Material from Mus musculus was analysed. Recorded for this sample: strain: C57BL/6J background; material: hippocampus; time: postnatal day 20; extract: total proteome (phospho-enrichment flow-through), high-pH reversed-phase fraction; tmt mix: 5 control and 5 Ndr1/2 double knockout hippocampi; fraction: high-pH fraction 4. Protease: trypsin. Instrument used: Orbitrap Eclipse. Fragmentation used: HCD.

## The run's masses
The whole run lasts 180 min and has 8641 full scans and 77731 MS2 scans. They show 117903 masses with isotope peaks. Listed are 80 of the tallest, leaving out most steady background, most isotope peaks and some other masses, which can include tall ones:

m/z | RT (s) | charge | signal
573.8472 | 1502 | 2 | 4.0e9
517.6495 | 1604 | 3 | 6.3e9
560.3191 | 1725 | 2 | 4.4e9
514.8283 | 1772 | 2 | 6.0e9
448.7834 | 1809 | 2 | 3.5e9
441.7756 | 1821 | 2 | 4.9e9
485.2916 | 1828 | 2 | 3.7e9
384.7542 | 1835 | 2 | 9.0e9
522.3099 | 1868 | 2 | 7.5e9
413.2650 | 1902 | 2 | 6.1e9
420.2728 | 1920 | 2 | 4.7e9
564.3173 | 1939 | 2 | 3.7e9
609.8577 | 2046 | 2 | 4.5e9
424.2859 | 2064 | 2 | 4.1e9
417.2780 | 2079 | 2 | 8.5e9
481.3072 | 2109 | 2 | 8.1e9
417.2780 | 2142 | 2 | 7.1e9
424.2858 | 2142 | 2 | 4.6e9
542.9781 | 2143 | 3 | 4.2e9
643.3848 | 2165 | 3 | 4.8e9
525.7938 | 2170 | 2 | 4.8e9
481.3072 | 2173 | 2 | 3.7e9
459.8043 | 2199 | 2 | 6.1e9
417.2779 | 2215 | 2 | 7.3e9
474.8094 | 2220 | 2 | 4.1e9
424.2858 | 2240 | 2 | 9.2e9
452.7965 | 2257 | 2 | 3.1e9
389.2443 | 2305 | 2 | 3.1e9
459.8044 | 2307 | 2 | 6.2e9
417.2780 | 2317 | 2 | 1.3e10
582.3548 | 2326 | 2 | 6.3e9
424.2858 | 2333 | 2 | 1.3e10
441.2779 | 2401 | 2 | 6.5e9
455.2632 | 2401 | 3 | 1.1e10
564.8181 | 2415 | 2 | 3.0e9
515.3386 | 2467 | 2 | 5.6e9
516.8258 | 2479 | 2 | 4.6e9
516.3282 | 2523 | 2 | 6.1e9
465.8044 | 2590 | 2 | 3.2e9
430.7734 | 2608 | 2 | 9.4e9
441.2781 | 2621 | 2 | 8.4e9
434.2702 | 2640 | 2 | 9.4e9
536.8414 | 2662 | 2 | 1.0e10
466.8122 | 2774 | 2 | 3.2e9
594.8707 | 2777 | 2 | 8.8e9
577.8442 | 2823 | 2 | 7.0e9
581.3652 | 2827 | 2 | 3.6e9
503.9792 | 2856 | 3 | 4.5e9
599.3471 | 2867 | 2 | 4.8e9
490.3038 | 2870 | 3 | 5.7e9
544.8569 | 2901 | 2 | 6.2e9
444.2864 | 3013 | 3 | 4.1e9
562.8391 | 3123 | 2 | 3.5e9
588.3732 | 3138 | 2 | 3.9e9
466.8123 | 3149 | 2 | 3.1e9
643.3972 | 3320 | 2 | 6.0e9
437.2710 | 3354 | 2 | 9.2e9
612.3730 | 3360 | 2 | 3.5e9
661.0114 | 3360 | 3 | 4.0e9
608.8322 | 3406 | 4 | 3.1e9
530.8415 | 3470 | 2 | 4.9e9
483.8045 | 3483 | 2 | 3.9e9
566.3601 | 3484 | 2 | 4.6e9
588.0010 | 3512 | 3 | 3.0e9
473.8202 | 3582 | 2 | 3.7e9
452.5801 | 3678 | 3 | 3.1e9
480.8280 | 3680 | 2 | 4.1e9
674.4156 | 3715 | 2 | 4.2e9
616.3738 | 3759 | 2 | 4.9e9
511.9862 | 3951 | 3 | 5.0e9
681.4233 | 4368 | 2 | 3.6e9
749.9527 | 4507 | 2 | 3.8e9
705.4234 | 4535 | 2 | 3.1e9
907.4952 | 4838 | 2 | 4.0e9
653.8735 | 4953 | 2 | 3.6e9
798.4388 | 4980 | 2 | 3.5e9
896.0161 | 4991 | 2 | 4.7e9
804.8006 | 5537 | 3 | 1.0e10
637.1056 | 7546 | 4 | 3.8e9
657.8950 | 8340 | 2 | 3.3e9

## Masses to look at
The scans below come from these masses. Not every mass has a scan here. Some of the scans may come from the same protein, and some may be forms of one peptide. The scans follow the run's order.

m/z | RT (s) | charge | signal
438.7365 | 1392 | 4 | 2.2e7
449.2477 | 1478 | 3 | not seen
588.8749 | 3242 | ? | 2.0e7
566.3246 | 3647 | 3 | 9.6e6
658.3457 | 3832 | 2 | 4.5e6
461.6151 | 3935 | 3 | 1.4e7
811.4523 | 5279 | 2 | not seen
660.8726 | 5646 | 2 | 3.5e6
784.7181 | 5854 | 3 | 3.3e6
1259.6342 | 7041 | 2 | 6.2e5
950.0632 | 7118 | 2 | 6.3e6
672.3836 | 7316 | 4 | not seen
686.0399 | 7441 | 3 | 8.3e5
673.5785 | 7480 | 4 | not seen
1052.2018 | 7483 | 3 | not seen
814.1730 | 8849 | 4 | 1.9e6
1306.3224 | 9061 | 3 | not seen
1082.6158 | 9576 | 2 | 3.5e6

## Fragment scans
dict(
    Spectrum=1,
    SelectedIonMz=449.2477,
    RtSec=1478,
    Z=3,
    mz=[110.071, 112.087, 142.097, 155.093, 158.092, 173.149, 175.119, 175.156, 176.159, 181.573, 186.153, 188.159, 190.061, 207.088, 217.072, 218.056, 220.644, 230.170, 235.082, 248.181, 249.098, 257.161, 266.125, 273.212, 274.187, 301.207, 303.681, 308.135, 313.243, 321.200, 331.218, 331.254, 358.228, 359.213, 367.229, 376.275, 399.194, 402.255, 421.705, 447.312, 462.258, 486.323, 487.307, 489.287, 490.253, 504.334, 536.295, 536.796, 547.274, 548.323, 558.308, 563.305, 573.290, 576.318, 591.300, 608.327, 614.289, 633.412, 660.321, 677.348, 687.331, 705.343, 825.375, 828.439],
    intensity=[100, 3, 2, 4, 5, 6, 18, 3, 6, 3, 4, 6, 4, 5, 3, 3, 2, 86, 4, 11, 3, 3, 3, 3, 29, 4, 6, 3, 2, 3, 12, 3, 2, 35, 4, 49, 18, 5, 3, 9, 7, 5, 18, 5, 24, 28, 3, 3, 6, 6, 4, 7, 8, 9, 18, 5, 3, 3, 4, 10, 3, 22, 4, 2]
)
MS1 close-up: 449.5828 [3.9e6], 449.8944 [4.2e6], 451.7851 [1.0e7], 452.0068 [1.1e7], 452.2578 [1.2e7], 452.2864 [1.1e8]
Peptide: [TMT6plex]-EMTNHQK[TMT6plex]
Posterior probability: 99%
Assigned peaks: 110.071 is H immonium, 230.170 is cleaved tag, 266.125 is int. HQ, 321.200 is y3²⁺, 331.218 is a1, 359.213 is b1, 376.275 is y1, 421.705 is b5²⁺, 462.258 is a2, 486.323 is y2-H2O, 487.307 is y2-NH3, 490.253 is b2, 504.334 is y2, 563.305 is a3, 573.290 is b3-H2O, 591.300 is b3, 677.348 is a4, 687.331 is b4-H2O, 705.343 is b4, 825.375 is b5-NH3

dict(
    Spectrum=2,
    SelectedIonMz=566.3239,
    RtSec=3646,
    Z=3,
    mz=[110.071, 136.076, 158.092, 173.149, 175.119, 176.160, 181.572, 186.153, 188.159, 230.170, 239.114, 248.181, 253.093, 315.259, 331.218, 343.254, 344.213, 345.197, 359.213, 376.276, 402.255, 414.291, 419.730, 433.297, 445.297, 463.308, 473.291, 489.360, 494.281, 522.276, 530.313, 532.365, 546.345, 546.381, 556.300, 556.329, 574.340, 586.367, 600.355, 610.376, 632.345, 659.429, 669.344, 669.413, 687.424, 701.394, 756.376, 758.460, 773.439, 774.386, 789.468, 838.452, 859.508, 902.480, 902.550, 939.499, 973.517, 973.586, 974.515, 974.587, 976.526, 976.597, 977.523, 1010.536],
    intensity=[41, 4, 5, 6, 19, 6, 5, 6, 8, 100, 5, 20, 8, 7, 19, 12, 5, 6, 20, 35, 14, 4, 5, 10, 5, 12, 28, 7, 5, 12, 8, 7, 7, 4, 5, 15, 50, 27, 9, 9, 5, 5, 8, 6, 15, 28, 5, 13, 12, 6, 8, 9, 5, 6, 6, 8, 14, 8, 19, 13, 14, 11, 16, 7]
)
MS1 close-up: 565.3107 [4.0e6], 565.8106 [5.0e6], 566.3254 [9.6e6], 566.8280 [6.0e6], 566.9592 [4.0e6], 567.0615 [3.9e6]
Peptide: [TMT6plex]-TAATIATHDLQAVR
Posterior probability: 99%
Assigned peaks: 110.071 is H immonium, 158.092 is y1-NH3, 175.119 is y1, 230.170 is cleaved tag, 331.218 is b1, 402.255 is b2, 419.730 is y7²⁺, 445.297 is a3, 473.291 is b3, 546.345 is a4, 556.300 is b9²⁺, 556.329 is b4-H2O, 574.340 is b4, 586.367 is y5, 659.429 is a5, 669.413 is b5-H2O, 687.424 is b5, 701.394 is y6, 758.460 is b6, 838.452 is y7, 859.508 is b7, 939.499 is y8, 1010.536 is y9

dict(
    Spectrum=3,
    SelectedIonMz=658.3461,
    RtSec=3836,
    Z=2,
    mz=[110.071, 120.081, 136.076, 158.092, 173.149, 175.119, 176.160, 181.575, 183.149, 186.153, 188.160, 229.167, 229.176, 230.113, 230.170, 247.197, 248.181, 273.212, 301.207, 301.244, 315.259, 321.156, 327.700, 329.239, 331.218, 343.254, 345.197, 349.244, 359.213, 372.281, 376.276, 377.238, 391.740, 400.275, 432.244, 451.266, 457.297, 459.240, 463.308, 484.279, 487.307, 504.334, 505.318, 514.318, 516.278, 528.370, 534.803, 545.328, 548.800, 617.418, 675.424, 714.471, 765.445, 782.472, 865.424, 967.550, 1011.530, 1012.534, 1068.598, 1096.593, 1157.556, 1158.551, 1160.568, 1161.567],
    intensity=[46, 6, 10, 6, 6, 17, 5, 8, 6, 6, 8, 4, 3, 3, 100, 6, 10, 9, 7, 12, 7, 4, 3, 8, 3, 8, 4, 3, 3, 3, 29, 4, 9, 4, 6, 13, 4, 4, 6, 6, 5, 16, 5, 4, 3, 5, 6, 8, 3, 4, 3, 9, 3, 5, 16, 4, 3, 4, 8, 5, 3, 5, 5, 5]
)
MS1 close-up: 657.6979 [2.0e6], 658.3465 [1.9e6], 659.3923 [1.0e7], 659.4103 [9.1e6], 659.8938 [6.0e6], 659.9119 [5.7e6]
Peptide: [TMT6plex]-FTQSGDLYR
Posterior probability: 90%
Assigned peaks: 120.081 is F immonium, 136.076 is Y immonium, 158.092 is y1-NH3, 175.119 is y1, 230.170 is cleaved tag, 321.156 is y2-NH3, 349.244 is a1, 377.238 is b1, 451.266 is y3, 865.424 is b6

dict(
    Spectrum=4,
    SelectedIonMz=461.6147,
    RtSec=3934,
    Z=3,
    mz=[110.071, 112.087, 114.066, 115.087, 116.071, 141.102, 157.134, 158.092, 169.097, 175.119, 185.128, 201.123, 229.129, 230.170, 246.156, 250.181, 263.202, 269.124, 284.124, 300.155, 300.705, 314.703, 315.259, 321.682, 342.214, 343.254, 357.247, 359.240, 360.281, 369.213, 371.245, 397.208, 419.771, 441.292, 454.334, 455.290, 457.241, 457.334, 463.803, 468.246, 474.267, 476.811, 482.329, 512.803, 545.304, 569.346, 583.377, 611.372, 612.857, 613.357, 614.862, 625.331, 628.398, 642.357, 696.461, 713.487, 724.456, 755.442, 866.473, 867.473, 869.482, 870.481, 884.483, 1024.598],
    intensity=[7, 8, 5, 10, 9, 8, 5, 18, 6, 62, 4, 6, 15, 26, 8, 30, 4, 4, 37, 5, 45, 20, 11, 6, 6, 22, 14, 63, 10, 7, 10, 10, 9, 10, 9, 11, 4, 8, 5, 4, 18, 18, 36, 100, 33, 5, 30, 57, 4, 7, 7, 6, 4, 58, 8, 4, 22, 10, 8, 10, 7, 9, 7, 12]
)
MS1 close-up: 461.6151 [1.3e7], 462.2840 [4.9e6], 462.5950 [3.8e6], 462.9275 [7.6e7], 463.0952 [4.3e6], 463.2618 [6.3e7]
Peptide: [TMT6plex]-LRELPADLAR
Posterior probability: 99%
Assigned peaks: 112.087 is R-NH3 immonium, 141.102 is int. PA-CO, 157.134 is int. LA-CO, 158.092 is y1-NH3, 169.097 is int. PA, 175.119 is y1, 185.128 is int. LA, 229.129 is y2-NH3, 230.170 is cleaved tag, 246.156 is y2, 250.181 is b2²⁺, 284.124 is int. PAD, 300.155 is int. ADL, 314.703 is b3²⁺, 315.259 is a1, 321.682 is y6²⁺, 342.214 is y3-NH3, 343.254 is b1, 359.240 is y3, 371.245 is b4²⁺, 397.208 is int. LPAD, 419.771 is b5²⁺, 455.290 is b6²⁺, 457.241 is y4-NH3, 468.246 is int. PADLA, 474.267 is y4, 482.329 is b2-NH3, 512.803 is b7²⁺, 545.304 is y5, 569.346 is b8²⁺, 611.372 is b3-NH3, 625.331 is y6-NH3, 628.398 is b3, 642.357 is y6, 724.456 is b4-NH3, 755.442 is y7, 866.473 is y8-H2O, 884.483 is y8, 1024.598 is b7

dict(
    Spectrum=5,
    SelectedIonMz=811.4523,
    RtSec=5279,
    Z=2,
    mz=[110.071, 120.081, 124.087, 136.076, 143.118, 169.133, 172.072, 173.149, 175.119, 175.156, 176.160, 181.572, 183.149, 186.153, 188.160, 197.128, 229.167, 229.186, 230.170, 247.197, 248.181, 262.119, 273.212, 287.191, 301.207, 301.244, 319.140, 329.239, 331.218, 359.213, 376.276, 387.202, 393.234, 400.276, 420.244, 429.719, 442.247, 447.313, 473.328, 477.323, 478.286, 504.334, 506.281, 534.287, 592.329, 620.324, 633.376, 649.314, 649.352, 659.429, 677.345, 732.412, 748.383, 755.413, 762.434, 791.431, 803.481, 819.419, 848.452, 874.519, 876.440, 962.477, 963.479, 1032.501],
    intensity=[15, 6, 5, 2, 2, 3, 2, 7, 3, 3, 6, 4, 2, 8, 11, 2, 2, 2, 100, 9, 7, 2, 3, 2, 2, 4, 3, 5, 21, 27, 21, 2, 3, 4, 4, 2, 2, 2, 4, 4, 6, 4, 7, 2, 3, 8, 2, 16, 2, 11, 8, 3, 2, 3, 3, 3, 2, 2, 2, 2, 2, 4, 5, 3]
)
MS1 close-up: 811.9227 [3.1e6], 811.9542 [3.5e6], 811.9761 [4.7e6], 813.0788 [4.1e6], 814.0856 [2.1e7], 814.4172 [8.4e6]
Peptide: [TMT6plex]-W[Trp->Kynurenin]NDVAGLEGAK[TMT6plex]
Posterior probability: 90%
Assigned peaks: 230.170 is cleaved tag, 376.276 is y1, 420.244 is b1, 447.313 is y2, 504.334 is y3, 534.287 is b2, 633.376 is y4, 649.314 is b3, 748.383 is b4, 803.481 is y6, 819.419 is b5, 848.452 is a6, 874.519 is y7, 876.440 is b6

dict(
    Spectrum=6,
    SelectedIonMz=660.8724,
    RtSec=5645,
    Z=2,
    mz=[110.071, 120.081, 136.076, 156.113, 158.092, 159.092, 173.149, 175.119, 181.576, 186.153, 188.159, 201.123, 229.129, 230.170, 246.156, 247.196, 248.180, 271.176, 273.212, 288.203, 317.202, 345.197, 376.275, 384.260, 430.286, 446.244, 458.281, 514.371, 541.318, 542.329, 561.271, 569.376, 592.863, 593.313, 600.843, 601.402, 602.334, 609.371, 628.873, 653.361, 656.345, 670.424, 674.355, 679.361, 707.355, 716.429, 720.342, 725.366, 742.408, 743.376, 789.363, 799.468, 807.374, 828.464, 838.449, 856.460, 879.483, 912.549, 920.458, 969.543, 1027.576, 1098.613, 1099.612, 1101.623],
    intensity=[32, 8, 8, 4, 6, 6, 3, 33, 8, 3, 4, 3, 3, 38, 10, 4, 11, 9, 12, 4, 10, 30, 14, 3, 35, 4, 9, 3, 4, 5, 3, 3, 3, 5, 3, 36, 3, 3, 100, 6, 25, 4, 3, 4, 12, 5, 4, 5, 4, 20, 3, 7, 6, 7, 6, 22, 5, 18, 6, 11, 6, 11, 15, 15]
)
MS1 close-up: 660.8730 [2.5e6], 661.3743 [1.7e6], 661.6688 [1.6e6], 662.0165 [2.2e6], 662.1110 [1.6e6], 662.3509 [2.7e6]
Peptide: [TMT6plex]-DIM[Oxidation]DSLILR
Posterior probability: 99%
Assigned peaks: 158.092 is y1-NH3, 175.119 is y1, 230.170 is cleaved tag, 271.176 is y2-NH3, 288.203 is y2, 317.202 is a1, 345.197 is b1, 384.260 is y3-NH3, 430.286 is a2, 458.281 is b2, 514.371 is y4, 541.318 is b3-CH4SO, 601.402 is y5, 628.873 is precursor-CH4SO²⁺, 656.345 is b4-CH4SO, 716.429 is y6, 720.342 is b4, 743.376 is b5-CH4SO, 789.363 is b5-H2O, 799.468 is y7-CH4SO, 807.374 is b5, 856.460 is b6-CH4SO, 912.549 is y8-CH4SO, 920.458 is b6, 969.543 is b7-CH4SO

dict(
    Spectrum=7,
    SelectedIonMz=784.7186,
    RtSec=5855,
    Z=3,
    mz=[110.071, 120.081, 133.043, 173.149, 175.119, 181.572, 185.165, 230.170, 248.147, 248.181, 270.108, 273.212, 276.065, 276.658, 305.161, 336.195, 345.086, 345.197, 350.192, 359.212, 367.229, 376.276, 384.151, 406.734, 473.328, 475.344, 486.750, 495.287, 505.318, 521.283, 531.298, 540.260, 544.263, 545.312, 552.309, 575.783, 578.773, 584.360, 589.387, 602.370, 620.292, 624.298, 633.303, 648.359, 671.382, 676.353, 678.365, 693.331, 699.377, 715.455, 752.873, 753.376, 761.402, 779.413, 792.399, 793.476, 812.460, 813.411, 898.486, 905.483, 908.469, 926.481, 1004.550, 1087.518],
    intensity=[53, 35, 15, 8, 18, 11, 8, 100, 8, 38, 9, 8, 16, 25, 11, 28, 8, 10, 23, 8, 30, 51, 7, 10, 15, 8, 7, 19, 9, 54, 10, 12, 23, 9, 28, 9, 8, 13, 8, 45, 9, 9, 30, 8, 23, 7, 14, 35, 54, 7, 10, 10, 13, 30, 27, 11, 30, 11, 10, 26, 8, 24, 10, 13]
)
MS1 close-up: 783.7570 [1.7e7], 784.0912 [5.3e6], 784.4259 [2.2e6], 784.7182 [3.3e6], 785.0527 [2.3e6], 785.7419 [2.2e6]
Peptide: [TMT6plex]-HQGFLC[Carbamidomethyl]DC[Carbamidomethyl]TVLVGDAQFR
Posterior probability: 99%
Assigned peaks: 110.071 is H immonium, 120.081 is F immonium, 133.043 is C(cam) immonium, 175.119 is y1, 230.170 is cleaved tag, 248.147 is b2²⁺, 276.065 is int. C[Carbamidomethyl]D, 276.658 is b3²⁺, 305.161 is y2-NH3, 350.192 is b4²⁺, 367.229 is b1, 406.734 is b5²⁺, 486.750 is b6²⁺, 495.287 is b2, 521.283 is y4, 544.263 is b7²⁺, 552.309 is b3, 671.382 is a4, 693.331 is y6, 699.377 is b4, 792.399 is y7, 812.460 is b5, 905.483 is y8, 1004.550 is y9, 1087.518 is b7

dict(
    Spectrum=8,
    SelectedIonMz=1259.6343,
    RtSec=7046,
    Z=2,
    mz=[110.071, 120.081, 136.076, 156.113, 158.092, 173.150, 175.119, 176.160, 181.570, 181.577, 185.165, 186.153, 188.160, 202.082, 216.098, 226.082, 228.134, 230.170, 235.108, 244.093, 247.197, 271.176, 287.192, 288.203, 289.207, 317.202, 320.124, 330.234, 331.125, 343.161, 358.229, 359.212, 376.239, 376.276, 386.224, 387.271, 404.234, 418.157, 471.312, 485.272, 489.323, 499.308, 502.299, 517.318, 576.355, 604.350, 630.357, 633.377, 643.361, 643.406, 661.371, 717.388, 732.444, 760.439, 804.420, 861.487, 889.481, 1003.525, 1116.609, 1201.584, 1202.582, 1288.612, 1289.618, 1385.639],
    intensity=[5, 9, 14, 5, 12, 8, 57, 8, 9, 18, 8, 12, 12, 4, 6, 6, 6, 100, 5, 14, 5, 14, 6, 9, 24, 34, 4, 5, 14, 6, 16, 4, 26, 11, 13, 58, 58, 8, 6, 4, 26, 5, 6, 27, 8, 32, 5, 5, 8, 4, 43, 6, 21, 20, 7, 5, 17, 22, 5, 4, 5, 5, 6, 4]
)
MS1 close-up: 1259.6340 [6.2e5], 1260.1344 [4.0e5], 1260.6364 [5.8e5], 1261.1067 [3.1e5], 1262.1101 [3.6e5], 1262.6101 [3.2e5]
Peptide: [TMT6plex]-SSLSGVENLNSSYFSSQDVLR
Posterior probability: 99%
Assigned peaks: 120.081 is F immonium, 136.076 is Y immonium, 158.092 is y1-NH3, 175.119 is y1, 202.082 is int. NS, 216.098 is int. SQ, 226.082 is int. EN-H2O, 228.134 is int. NL, 230.170 is cleaved tag, 235.108 is int. FS, 244.093 is int. EN, 271.176 is y2-NH3, 288.203 is y2, 289.207 is a1, 317.202 is b1, 331.125 is int. SQD, 343.161 is int. VEN, 376.239 is a2, 386.224 is b2-H2O, 387.271 is y3, 404.234 is b2, 418.157 is int. SSQD, 485.272 is y4-NH3, 489.323 is a3, 499.308 is b3-H2O, 502.299 is y4, 517.318 is b3, 576.355 is a4, 604.350 is b4, 630.357 is y5, 633.377 is a5, 643.361 is b5-H2O, 661.371 is b5, 717.388 is y6, 732.444 is a6, 760.439 is b6, 804.420 is y7, 861.487 is a7, 889.481 is b7, 1003.525 is b8, 1116.609 is b9, 1201.584 is y10, 1202.582 is y10 iso1, 1288.612 is y11, 1289.618 is y11 iso1, 1385.639 is y12-NH3

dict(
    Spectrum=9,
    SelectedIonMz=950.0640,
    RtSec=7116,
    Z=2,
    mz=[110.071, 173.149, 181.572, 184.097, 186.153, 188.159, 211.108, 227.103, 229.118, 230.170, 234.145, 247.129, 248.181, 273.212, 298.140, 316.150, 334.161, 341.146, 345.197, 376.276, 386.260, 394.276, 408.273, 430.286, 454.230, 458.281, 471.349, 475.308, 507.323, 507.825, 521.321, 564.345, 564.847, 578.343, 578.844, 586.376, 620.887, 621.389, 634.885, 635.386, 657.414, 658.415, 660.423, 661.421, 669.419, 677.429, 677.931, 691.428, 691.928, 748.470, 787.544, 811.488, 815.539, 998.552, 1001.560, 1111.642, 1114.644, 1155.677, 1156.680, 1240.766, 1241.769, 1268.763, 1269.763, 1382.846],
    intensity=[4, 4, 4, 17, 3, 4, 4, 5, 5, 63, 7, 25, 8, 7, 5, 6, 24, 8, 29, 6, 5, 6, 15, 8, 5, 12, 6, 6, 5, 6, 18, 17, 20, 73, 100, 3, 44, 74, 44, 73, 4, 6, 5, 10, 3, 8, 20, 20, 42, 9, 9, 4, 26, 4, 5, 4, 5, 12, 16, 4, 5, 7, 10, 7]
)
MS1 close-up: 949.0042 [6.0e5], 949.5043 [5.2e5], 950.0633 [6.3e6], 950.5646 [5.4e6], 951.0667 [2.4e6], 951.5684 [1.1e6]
Peptide: unidentified

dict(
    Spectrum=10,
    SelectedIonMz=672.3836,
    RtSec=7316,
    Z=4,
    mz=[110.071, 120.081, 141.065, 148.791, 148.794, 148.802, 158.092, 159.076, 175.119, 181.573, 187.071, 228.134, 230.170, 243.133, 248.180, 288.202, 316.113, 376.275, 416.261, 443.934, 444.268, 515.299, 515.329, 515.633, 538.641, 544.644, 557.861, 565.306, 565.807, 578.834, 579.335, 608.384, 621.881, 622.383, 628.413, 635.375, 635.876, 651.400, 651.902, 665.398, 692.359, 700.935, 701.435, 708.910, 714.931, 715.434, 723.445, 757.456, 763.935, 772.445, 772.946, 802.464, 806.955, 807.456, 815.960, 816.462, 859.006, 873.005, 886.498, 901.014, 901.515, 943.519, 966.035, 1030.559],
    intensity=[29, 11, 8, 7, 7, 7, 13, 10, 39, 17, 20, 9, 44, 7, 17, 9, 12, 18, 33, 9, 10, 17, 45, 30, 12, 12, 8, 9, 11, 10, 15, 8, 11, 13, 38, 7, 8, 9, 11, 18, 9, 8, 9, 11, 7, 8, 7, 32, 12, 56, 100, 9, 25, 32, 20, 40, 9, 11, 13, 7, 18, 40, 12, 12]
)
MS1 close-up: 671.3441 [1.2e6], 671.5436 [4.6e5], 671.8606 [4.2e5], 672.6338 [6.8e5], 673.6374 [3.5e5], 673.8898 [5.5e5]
Peptide: [TMT6plex]-K[TMT6plex]RQLEESVDSLGEELVQLR
Posterior probability: 99%
Assigned peaks: 158.092 is y1-NH3, 159.076 is int. GE-CO, 175.119 is y1, 187.071 is int. GE, 228.134 is int. VQ, 230.170 is cleaved tag, 243.133 is int. LE, 288.202 is y2, 316.113 is int. GEE, 416.261 is y3, 443.934 is b7³⁺, 444.268 is b7³⁺ iso1, 515.299 is b9³⁺, 515.329 is y4, 515.633 is b9³⁺ iso1, 621.881 is b6²⁺, 622.383 is b6²⁺ iso1, 628.413 is y5, 665.398 is b7²⁺, 714.931 is b8²⁺, 715.434 is b8²⁺ iso1, 757.456 is y6, 763.935 is b9-NH3²⁺, 772.445 is b9²⁺, 772.946 is b9²⁺ iso1, 806.955 is b10-H2O²⁺, 807.456 is b10-H2O²⁺ iso1, 815.960 is b10²⁺, 886.498 is y7, 901.014 is b12²⁺, 943.519 is y8

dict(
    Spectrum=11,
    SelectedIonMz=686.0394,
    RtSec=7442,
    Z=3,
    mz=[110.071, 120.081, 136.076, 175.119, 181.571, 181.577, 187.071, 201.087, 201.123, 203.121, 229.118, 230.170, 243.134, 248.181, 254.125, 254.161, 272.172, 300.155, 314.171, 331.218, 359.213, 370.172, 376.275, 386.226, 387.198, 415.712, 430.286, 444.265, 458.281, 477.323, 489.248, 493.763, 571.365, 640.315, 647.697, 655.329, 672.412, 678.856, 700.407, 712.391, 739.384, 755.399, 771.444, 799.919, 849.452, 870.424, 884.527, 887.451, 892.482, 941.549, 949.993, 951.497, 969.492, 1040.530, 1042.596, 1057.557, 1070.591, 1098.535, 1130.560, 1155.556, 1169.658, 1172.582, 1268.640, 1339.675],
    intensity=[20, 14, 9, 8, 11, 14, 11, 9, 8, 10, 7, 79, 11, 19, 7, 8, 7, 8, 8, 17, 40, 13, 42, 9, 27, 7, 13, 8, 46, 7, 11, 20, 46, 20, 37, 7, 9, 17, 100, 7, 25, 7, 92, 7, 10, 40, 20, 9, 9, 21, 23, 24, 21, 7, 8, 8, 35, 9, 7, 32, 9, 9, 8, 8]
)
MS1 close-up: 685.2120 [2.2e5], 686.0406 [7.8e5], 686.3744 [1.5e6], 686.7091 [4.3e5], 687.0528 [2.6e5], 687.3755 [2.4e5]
Peptide: [TMT6plex]-EVLEALGEVMVNRPRD
Posterior probability: 99%
Assigned peaks: 187.071 is int. GE, 201.087 is int. EA, 201.123 is int. EV-CO, 229.118 is int. EV, 230.170 is cleaved tag, 243.134 is int. LE, 254.161 is int. RP, 300.155 is int. LGE, 314.171 is int. LEA, 331.218 is a1, 359.213 is b1, 370.172 is y3-NH3, 387.198 is y3, 430.286 is a2, 458.281 is b2, 493.763 is y8²⁺, 571.365 is b3, 640.315 is y5-NH3, 672.412 is a4, 678.856 is y12²⁺, 700.407 is b4, 739.384 is y6-NH3, 771.444 is b5, 799.919 is y14²⁺, 849.452 is y15²⁺, 870.424 is y7-NH3, 884.527 is b6, 887.451 is y7, 941.549 is b7, 969.492 is y8-NH3, 1042.596 is a8, 1070.591 is b8, 1098.535 is y9-NH3, 1155.556 is y10-NH3, 1169.658 is b9, 1172.582 is y10, 1268.640 is y11-NH3, 1339.675 is y12-NH3

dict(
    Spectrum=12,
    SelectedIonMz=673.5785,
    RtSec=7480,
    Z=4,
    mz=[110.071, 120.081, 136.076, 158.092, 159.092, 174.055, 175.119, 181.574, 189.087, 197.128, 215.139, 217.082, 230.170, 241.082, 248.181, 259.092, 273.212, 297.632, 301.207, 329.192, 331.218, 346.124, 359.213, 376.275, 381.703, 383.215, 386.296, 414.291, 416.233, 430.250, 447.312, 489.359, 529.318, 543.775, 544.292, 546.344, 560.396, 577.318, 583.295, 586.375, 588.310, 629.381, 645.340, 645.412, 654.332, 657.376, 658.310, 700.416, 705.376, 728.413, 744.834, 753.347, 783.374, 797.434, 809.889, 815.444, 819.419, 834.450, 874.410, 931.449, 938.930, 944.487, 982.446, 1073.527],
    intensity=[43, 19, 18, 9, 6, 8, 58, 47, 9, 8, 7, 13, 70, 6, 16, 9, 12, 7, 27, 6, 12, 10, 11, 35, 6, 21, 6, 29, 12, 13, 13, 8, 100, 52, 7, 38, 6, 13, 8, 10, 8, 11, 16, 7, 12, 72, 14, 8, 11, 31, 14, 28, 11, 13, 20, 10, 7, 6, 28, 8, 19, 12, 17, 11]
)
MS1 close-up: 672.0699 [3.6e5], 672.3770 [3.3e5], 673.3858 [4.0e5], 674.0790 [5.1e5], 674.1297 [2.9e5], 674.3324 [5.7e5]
Peptide: [Acetyl]-M[Oxidation]GSELESAM[Oxidation]ETLINVFHAHSGK[TMT6plex]
Posterior probability: 60%
Assigned peaks: 110.071 is H immonium, 120.081 is F immonium, 329.192 is y4²⁺, 657.376 is y4, 728.413 is y5

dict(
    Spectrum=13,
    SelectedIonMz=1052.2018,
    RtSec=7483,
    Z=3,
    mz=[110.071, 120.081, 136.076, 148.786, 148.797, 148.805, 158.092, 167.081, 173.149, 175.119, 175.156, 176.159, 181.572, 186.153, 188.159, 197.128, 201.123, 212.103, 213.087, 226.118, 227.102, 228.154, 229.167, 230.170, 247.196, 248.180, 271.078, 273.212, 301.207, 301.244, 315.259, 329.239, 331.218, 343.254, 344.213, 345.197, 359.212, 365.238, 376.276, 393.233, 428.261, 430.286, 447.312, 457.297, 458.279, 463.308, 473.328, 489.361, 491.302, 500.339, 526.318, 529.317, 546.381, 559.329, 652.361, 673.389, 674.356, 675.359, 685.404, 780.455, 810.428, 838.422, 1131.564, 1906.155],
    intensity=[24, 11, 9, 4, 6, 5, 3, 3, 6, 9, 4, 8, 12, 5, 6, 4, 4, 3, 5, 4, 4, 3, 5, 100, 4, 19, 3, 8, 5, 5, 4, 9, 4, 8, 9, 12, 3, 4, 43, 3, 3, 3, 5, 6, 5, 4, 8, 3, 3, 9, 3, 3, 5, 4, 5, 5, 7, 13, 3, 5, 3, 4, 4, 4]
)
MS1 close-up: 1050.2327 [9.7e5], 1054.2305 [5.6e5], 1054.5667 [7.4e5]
Peptide: no reliable match

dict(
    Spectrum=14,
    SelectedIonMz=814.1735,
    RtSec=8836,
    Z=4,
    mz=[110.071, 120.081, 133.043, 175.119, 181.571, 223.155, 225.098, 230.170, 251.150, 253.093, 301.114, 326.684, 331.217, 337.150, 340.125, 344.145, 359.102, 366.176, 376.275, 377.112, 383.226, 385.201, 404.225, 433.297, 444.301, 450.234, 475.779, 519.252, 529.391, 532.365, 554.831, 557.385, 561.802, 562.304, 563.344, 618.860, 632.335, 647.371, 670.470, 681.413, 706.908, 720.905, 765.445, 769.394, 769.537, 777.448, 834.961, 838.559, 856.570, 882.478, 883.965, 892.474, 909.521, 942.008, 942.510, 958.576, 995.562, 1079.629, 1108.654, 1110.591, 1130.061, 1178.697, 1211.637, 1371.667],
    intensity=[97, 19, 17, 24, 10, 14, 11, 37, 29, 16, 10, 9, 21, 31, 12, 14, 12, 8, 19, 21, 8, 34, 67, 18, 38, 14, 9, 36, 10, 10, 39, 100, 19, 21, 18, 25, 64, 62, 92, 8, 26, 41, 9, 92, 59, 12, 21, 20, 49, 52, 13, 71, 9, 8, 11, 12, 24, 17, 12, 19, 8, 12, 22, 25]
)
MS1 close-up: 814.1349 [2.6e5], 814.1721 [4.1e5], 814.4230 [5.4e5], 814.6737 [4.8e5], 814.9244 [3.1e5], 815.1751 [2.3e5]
Peptide: [TMT6plex]-TLLIVSHDQGFLDDVC[Carbamidomethyl]TDIIHLDTQR
Posterior probability: 99%
Assigned peaks: 110.071 is H immonium, 120.081 is F immonium, 133.043 is C(cam) immonium, 175.119 is y1, 223.155 is int. IH-CO, 225.098 is int. SH, 230.170 is cleaved tag, 251.150 is int. IH, 253.093 is int. HD, 301.114 is int. DQG, 331.217 is b1, 340.125 is int. SHD, 344.145 is int. LDD, 359.102 is int. C[Carbamidomethyl]TD-H2O, 366.176 is int. HLD, 377.112 is int. C[Carbamidomethyl]TD, 385.201 is y6²⁺, 404.225 is y3, 444.301 is b2, 519.252 is y4, 529.391 is a3, 554.831 is b8²⁺, 557.385 is b3, 618.860 is b9²⁺, 632.335 is y5, 647.371 is b10²⁺, 670.470 is b4, 720.905 is b11²⁺, 769.394 is y6, 769.537 is b5, 777.448 is b12²⁺, 834.961 is b13²⁺, 838.559 is b6-H2O, 856.570 is b6, 882.478 is y7, 883.965 is b14-NH3²⁺, 892.474 is b14²⁺, 942.008 is b15²⁺, 942.510 is b15²⁺ iso1, 995.562 is y8, 1108.654 is b8, 1110.591 is y9, 1130.061 is b18²⁺, 1211.637 is y10, 1371.667 is y11

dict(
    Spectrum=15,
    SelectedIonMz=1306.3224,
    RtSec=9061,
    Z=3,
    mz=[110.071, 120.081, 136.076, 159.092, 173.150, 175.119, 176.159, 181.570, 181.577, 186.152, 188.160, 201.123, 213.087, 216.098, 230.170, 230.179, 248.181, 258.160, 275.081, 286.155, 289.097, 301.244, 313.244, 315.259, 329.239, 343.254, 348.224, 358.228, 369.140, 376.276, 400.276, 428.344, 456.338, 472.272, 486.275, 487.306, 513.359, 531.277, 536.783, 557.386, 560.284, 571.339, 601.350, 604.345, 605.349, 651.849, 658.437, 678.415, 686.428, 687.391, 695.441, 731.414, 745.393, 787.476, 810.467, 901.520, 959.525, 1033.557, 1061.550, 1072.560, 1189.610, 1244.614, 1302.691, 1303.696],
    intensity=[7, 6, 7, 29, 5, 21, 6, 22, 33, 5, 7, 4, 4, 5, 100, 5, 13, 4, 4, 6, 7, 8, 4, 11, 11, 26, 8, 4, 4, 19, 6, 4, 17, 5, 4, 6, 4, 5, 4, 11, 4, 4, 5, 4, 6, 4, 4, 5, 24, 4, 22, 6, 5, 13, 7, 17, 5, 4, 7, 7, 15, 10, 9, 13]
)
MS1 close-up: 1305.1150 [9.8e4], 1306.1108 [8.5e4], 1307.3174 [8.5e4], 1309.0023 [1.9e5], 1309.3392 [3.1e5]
Peptide: [TMT6plex]-LITETNC[Carbamidomethyl]QLWVVEEQGVSQIDGDFDDYK[TMT6plex]R picked at isotope +1
Posterior probability: 99%
Assigned peaks: 120.081 is F immonium, 136.076 is Y immonium, 159.092 is W immonium, 175.119 is y1, 216.098 is int. TN, 230.170 is cleaved tag, 258.160 is int. WV-CO, 275.081 is int. NC[Carbamidomethyl], 286.155 is int. WV, 289.097 is int. C[Carbamidomethyl]Q, 315.259 is a1, 343.254 is b1, 348.224 is y3²⁺, 428.344 is a2, 456.338 is b2, 536.783 is y6²⁺, 557.386 is b3, 658.437 is a4, 678.415 is y3-NH3, 686.428 is b4, 695.441 is y3, 787.476 is b5, 810.467 is y4, 901.520 is b6, 1033.557 is a7, 1061.550 is b7, 1072.560 is y6, 1189.610 is b8, 1244.614 is y8, 1302.691 is b9, 1303.696 is b9 iso1

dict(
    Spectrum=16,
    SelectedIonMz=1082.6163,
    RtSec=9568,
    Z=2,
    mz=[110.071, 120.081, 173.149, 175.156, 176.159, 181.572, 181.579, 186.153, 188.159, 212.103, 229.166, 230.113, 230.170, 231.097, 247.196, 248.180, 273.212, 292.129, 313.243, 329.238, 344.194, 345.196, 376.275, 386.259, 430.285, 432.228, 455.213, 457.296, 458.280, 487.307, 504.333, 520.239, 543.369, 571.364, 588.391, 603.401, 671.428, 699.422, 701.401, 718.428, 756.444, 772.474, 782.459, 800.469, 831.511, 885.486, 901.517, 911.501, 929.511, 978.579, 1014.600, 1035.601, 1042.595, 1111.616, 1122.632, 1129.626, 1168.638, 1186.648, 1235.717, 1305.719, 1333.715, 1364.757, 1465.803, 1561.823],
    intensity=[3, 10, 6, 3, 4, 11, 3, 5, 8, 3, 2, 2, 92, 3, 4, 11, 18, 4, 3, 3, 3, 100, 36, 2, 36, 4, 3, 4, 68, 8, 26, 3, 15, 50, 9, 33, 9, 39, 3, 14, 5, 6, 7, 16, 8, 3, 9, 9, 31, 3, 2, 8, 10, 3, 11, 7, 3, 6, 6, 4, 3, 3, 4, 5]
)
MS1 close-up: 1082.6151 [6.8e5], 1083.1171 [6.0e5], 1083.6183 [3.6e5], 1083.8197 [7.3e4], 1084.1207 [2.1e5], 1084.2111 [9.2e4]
Peptide: [TMT6plex]-DLLQTELSGFLDVQK[TMT6plex]
Posterior probability: 99%
Assigned peaks: 120.081 is F immonium, 212.103 is int. QT-H2O, 230.113 is int. QT, 230.170 is cleaved tag, 231.097 is int. TE, 292.129 is int. SGF, 345.196 is b1, 376.275 is y1, 430.285 is a2, 458.280 is b2, 487.307 is y2-NH3, 504.333 is y2, 543.369 is a3, 571.364 is b3, 603.401 is y3, 671.428 is a4, 699.422 is b4, 701.401 is y4-NH3, 718.428 is y4, 772.474 is a5, 782.459 is b5-H2O, 800.469 is b5, 831.511 is y5, 901.517 is y14-H2O²⁺, 911.501 is b6-H2O, 929.511 is b6, 978.579 is y6, 1014.600 is a7, 1035.601 is y7, 1042.595 is b7, 1111.616 is b8-H2O, 1122.632 is y8, 1129.626 is b8, 1168.638 is b9-H2O, 1186.648 is b9, 1235.717 is y9, 1305.719 is a10, 1333.715 is b10, 1364.757 is y10, 1465.803 is y11, 1561.823 is b12

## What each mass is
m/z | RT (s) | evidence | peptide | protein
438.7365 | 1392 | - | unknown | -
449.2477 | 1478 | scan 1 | [TMT6plex]-EMTNHQK[TMT6plex] | Kif5b
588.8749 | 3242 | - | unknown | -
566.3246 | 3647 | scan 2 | [TMT6plex]-TAATIATHDLQAVR | Lrrc47
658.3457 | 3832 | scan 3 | [TMT6plex]-FTQSGDLYR | Zbtb18 (or a close relative)
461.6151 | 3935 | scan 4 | [TMT6plex]-LRELPADLAR | Lrrc47
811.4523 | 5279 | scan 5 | [TMT6plex]-W[Trp->Kynurenin]NDVAGLEGAK[TMT6plex] | Vps4a
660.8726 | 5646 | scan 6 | [TMT6plex]-DIM[Oxidation]DSLILR | Lrrc47
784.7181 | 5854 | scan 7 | [TMT6plex]-HQGFLC[Carbamidomethyl]DC[Carbamidomethyl]TVLVGDAQFR | Zbtb18
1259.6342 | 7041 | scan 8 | [TMT6plex]-SSLSGVENLNSSYFSSQDVLR | Zbtb18
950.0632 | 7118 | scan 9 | unknown | -
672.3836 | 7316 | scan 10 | [TMT6plex]-K[TMT6plex]RQLEESVDSLGEELVQLR | Kif5b
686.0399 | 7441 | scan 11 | [TMT6plex]-EVLEALGEVMVNRPRD | Abcf1
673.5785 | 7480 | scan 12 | [Acetyl]-M[Oxidation]GSELESAM[Oxidation]ETLINVFHAHSGK[TMT6plex] (uncertain) | S100a1, if the peptide is right
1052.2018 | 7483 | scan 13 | unknown | -
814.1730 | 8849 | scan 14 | [TMT6plex]-TLLIVSHDQGFLDDVC[Carbamidomethyl]TDIIHLDTQR | Abcf1
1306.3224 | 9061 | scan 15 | [TMT6plex]-LITETNC[Carbamidomethyl]QLWVVEEQGVSQIDGDFDDYK[TMT6plex]R picked at isotope +1 | Abcf1
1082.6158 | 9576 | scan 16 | [TMT6plex]-DLLQTELSGFLDVQK[TMT6plex] | S100a1

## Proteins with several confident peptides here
- Scans 1 and 10: 2 peptides of Kinesin-1 heavy chain (Kif5b, Q61768). These scans cover residues 542-548 and 657-675 of its 963 residues.
- Scans 2, 4 and 6: 3 peptides of Leucine-rich repeat-containing protein 47 (Lrrc47, Q505F5). These scans cover residues 143-152, 370-383 and 493-501 of its 581 residues.
- Scans 3, 7 and 8: 3 peptides of Zinc finger and BTB domain-containing protein 18 (Zbtb18, Q9WUK6). These scans cover residues 19-36, 246-266 and 475-483 of its 522 residues. 1 of the peptides could also come from a close relative.
- Scans 11, 14 and 15: 3 peptides of ATP-binding cassette sub-family F member 1 (Abcf1, Q6P542). These scans cover residues 492-517 and 793-837 of its 837 residues.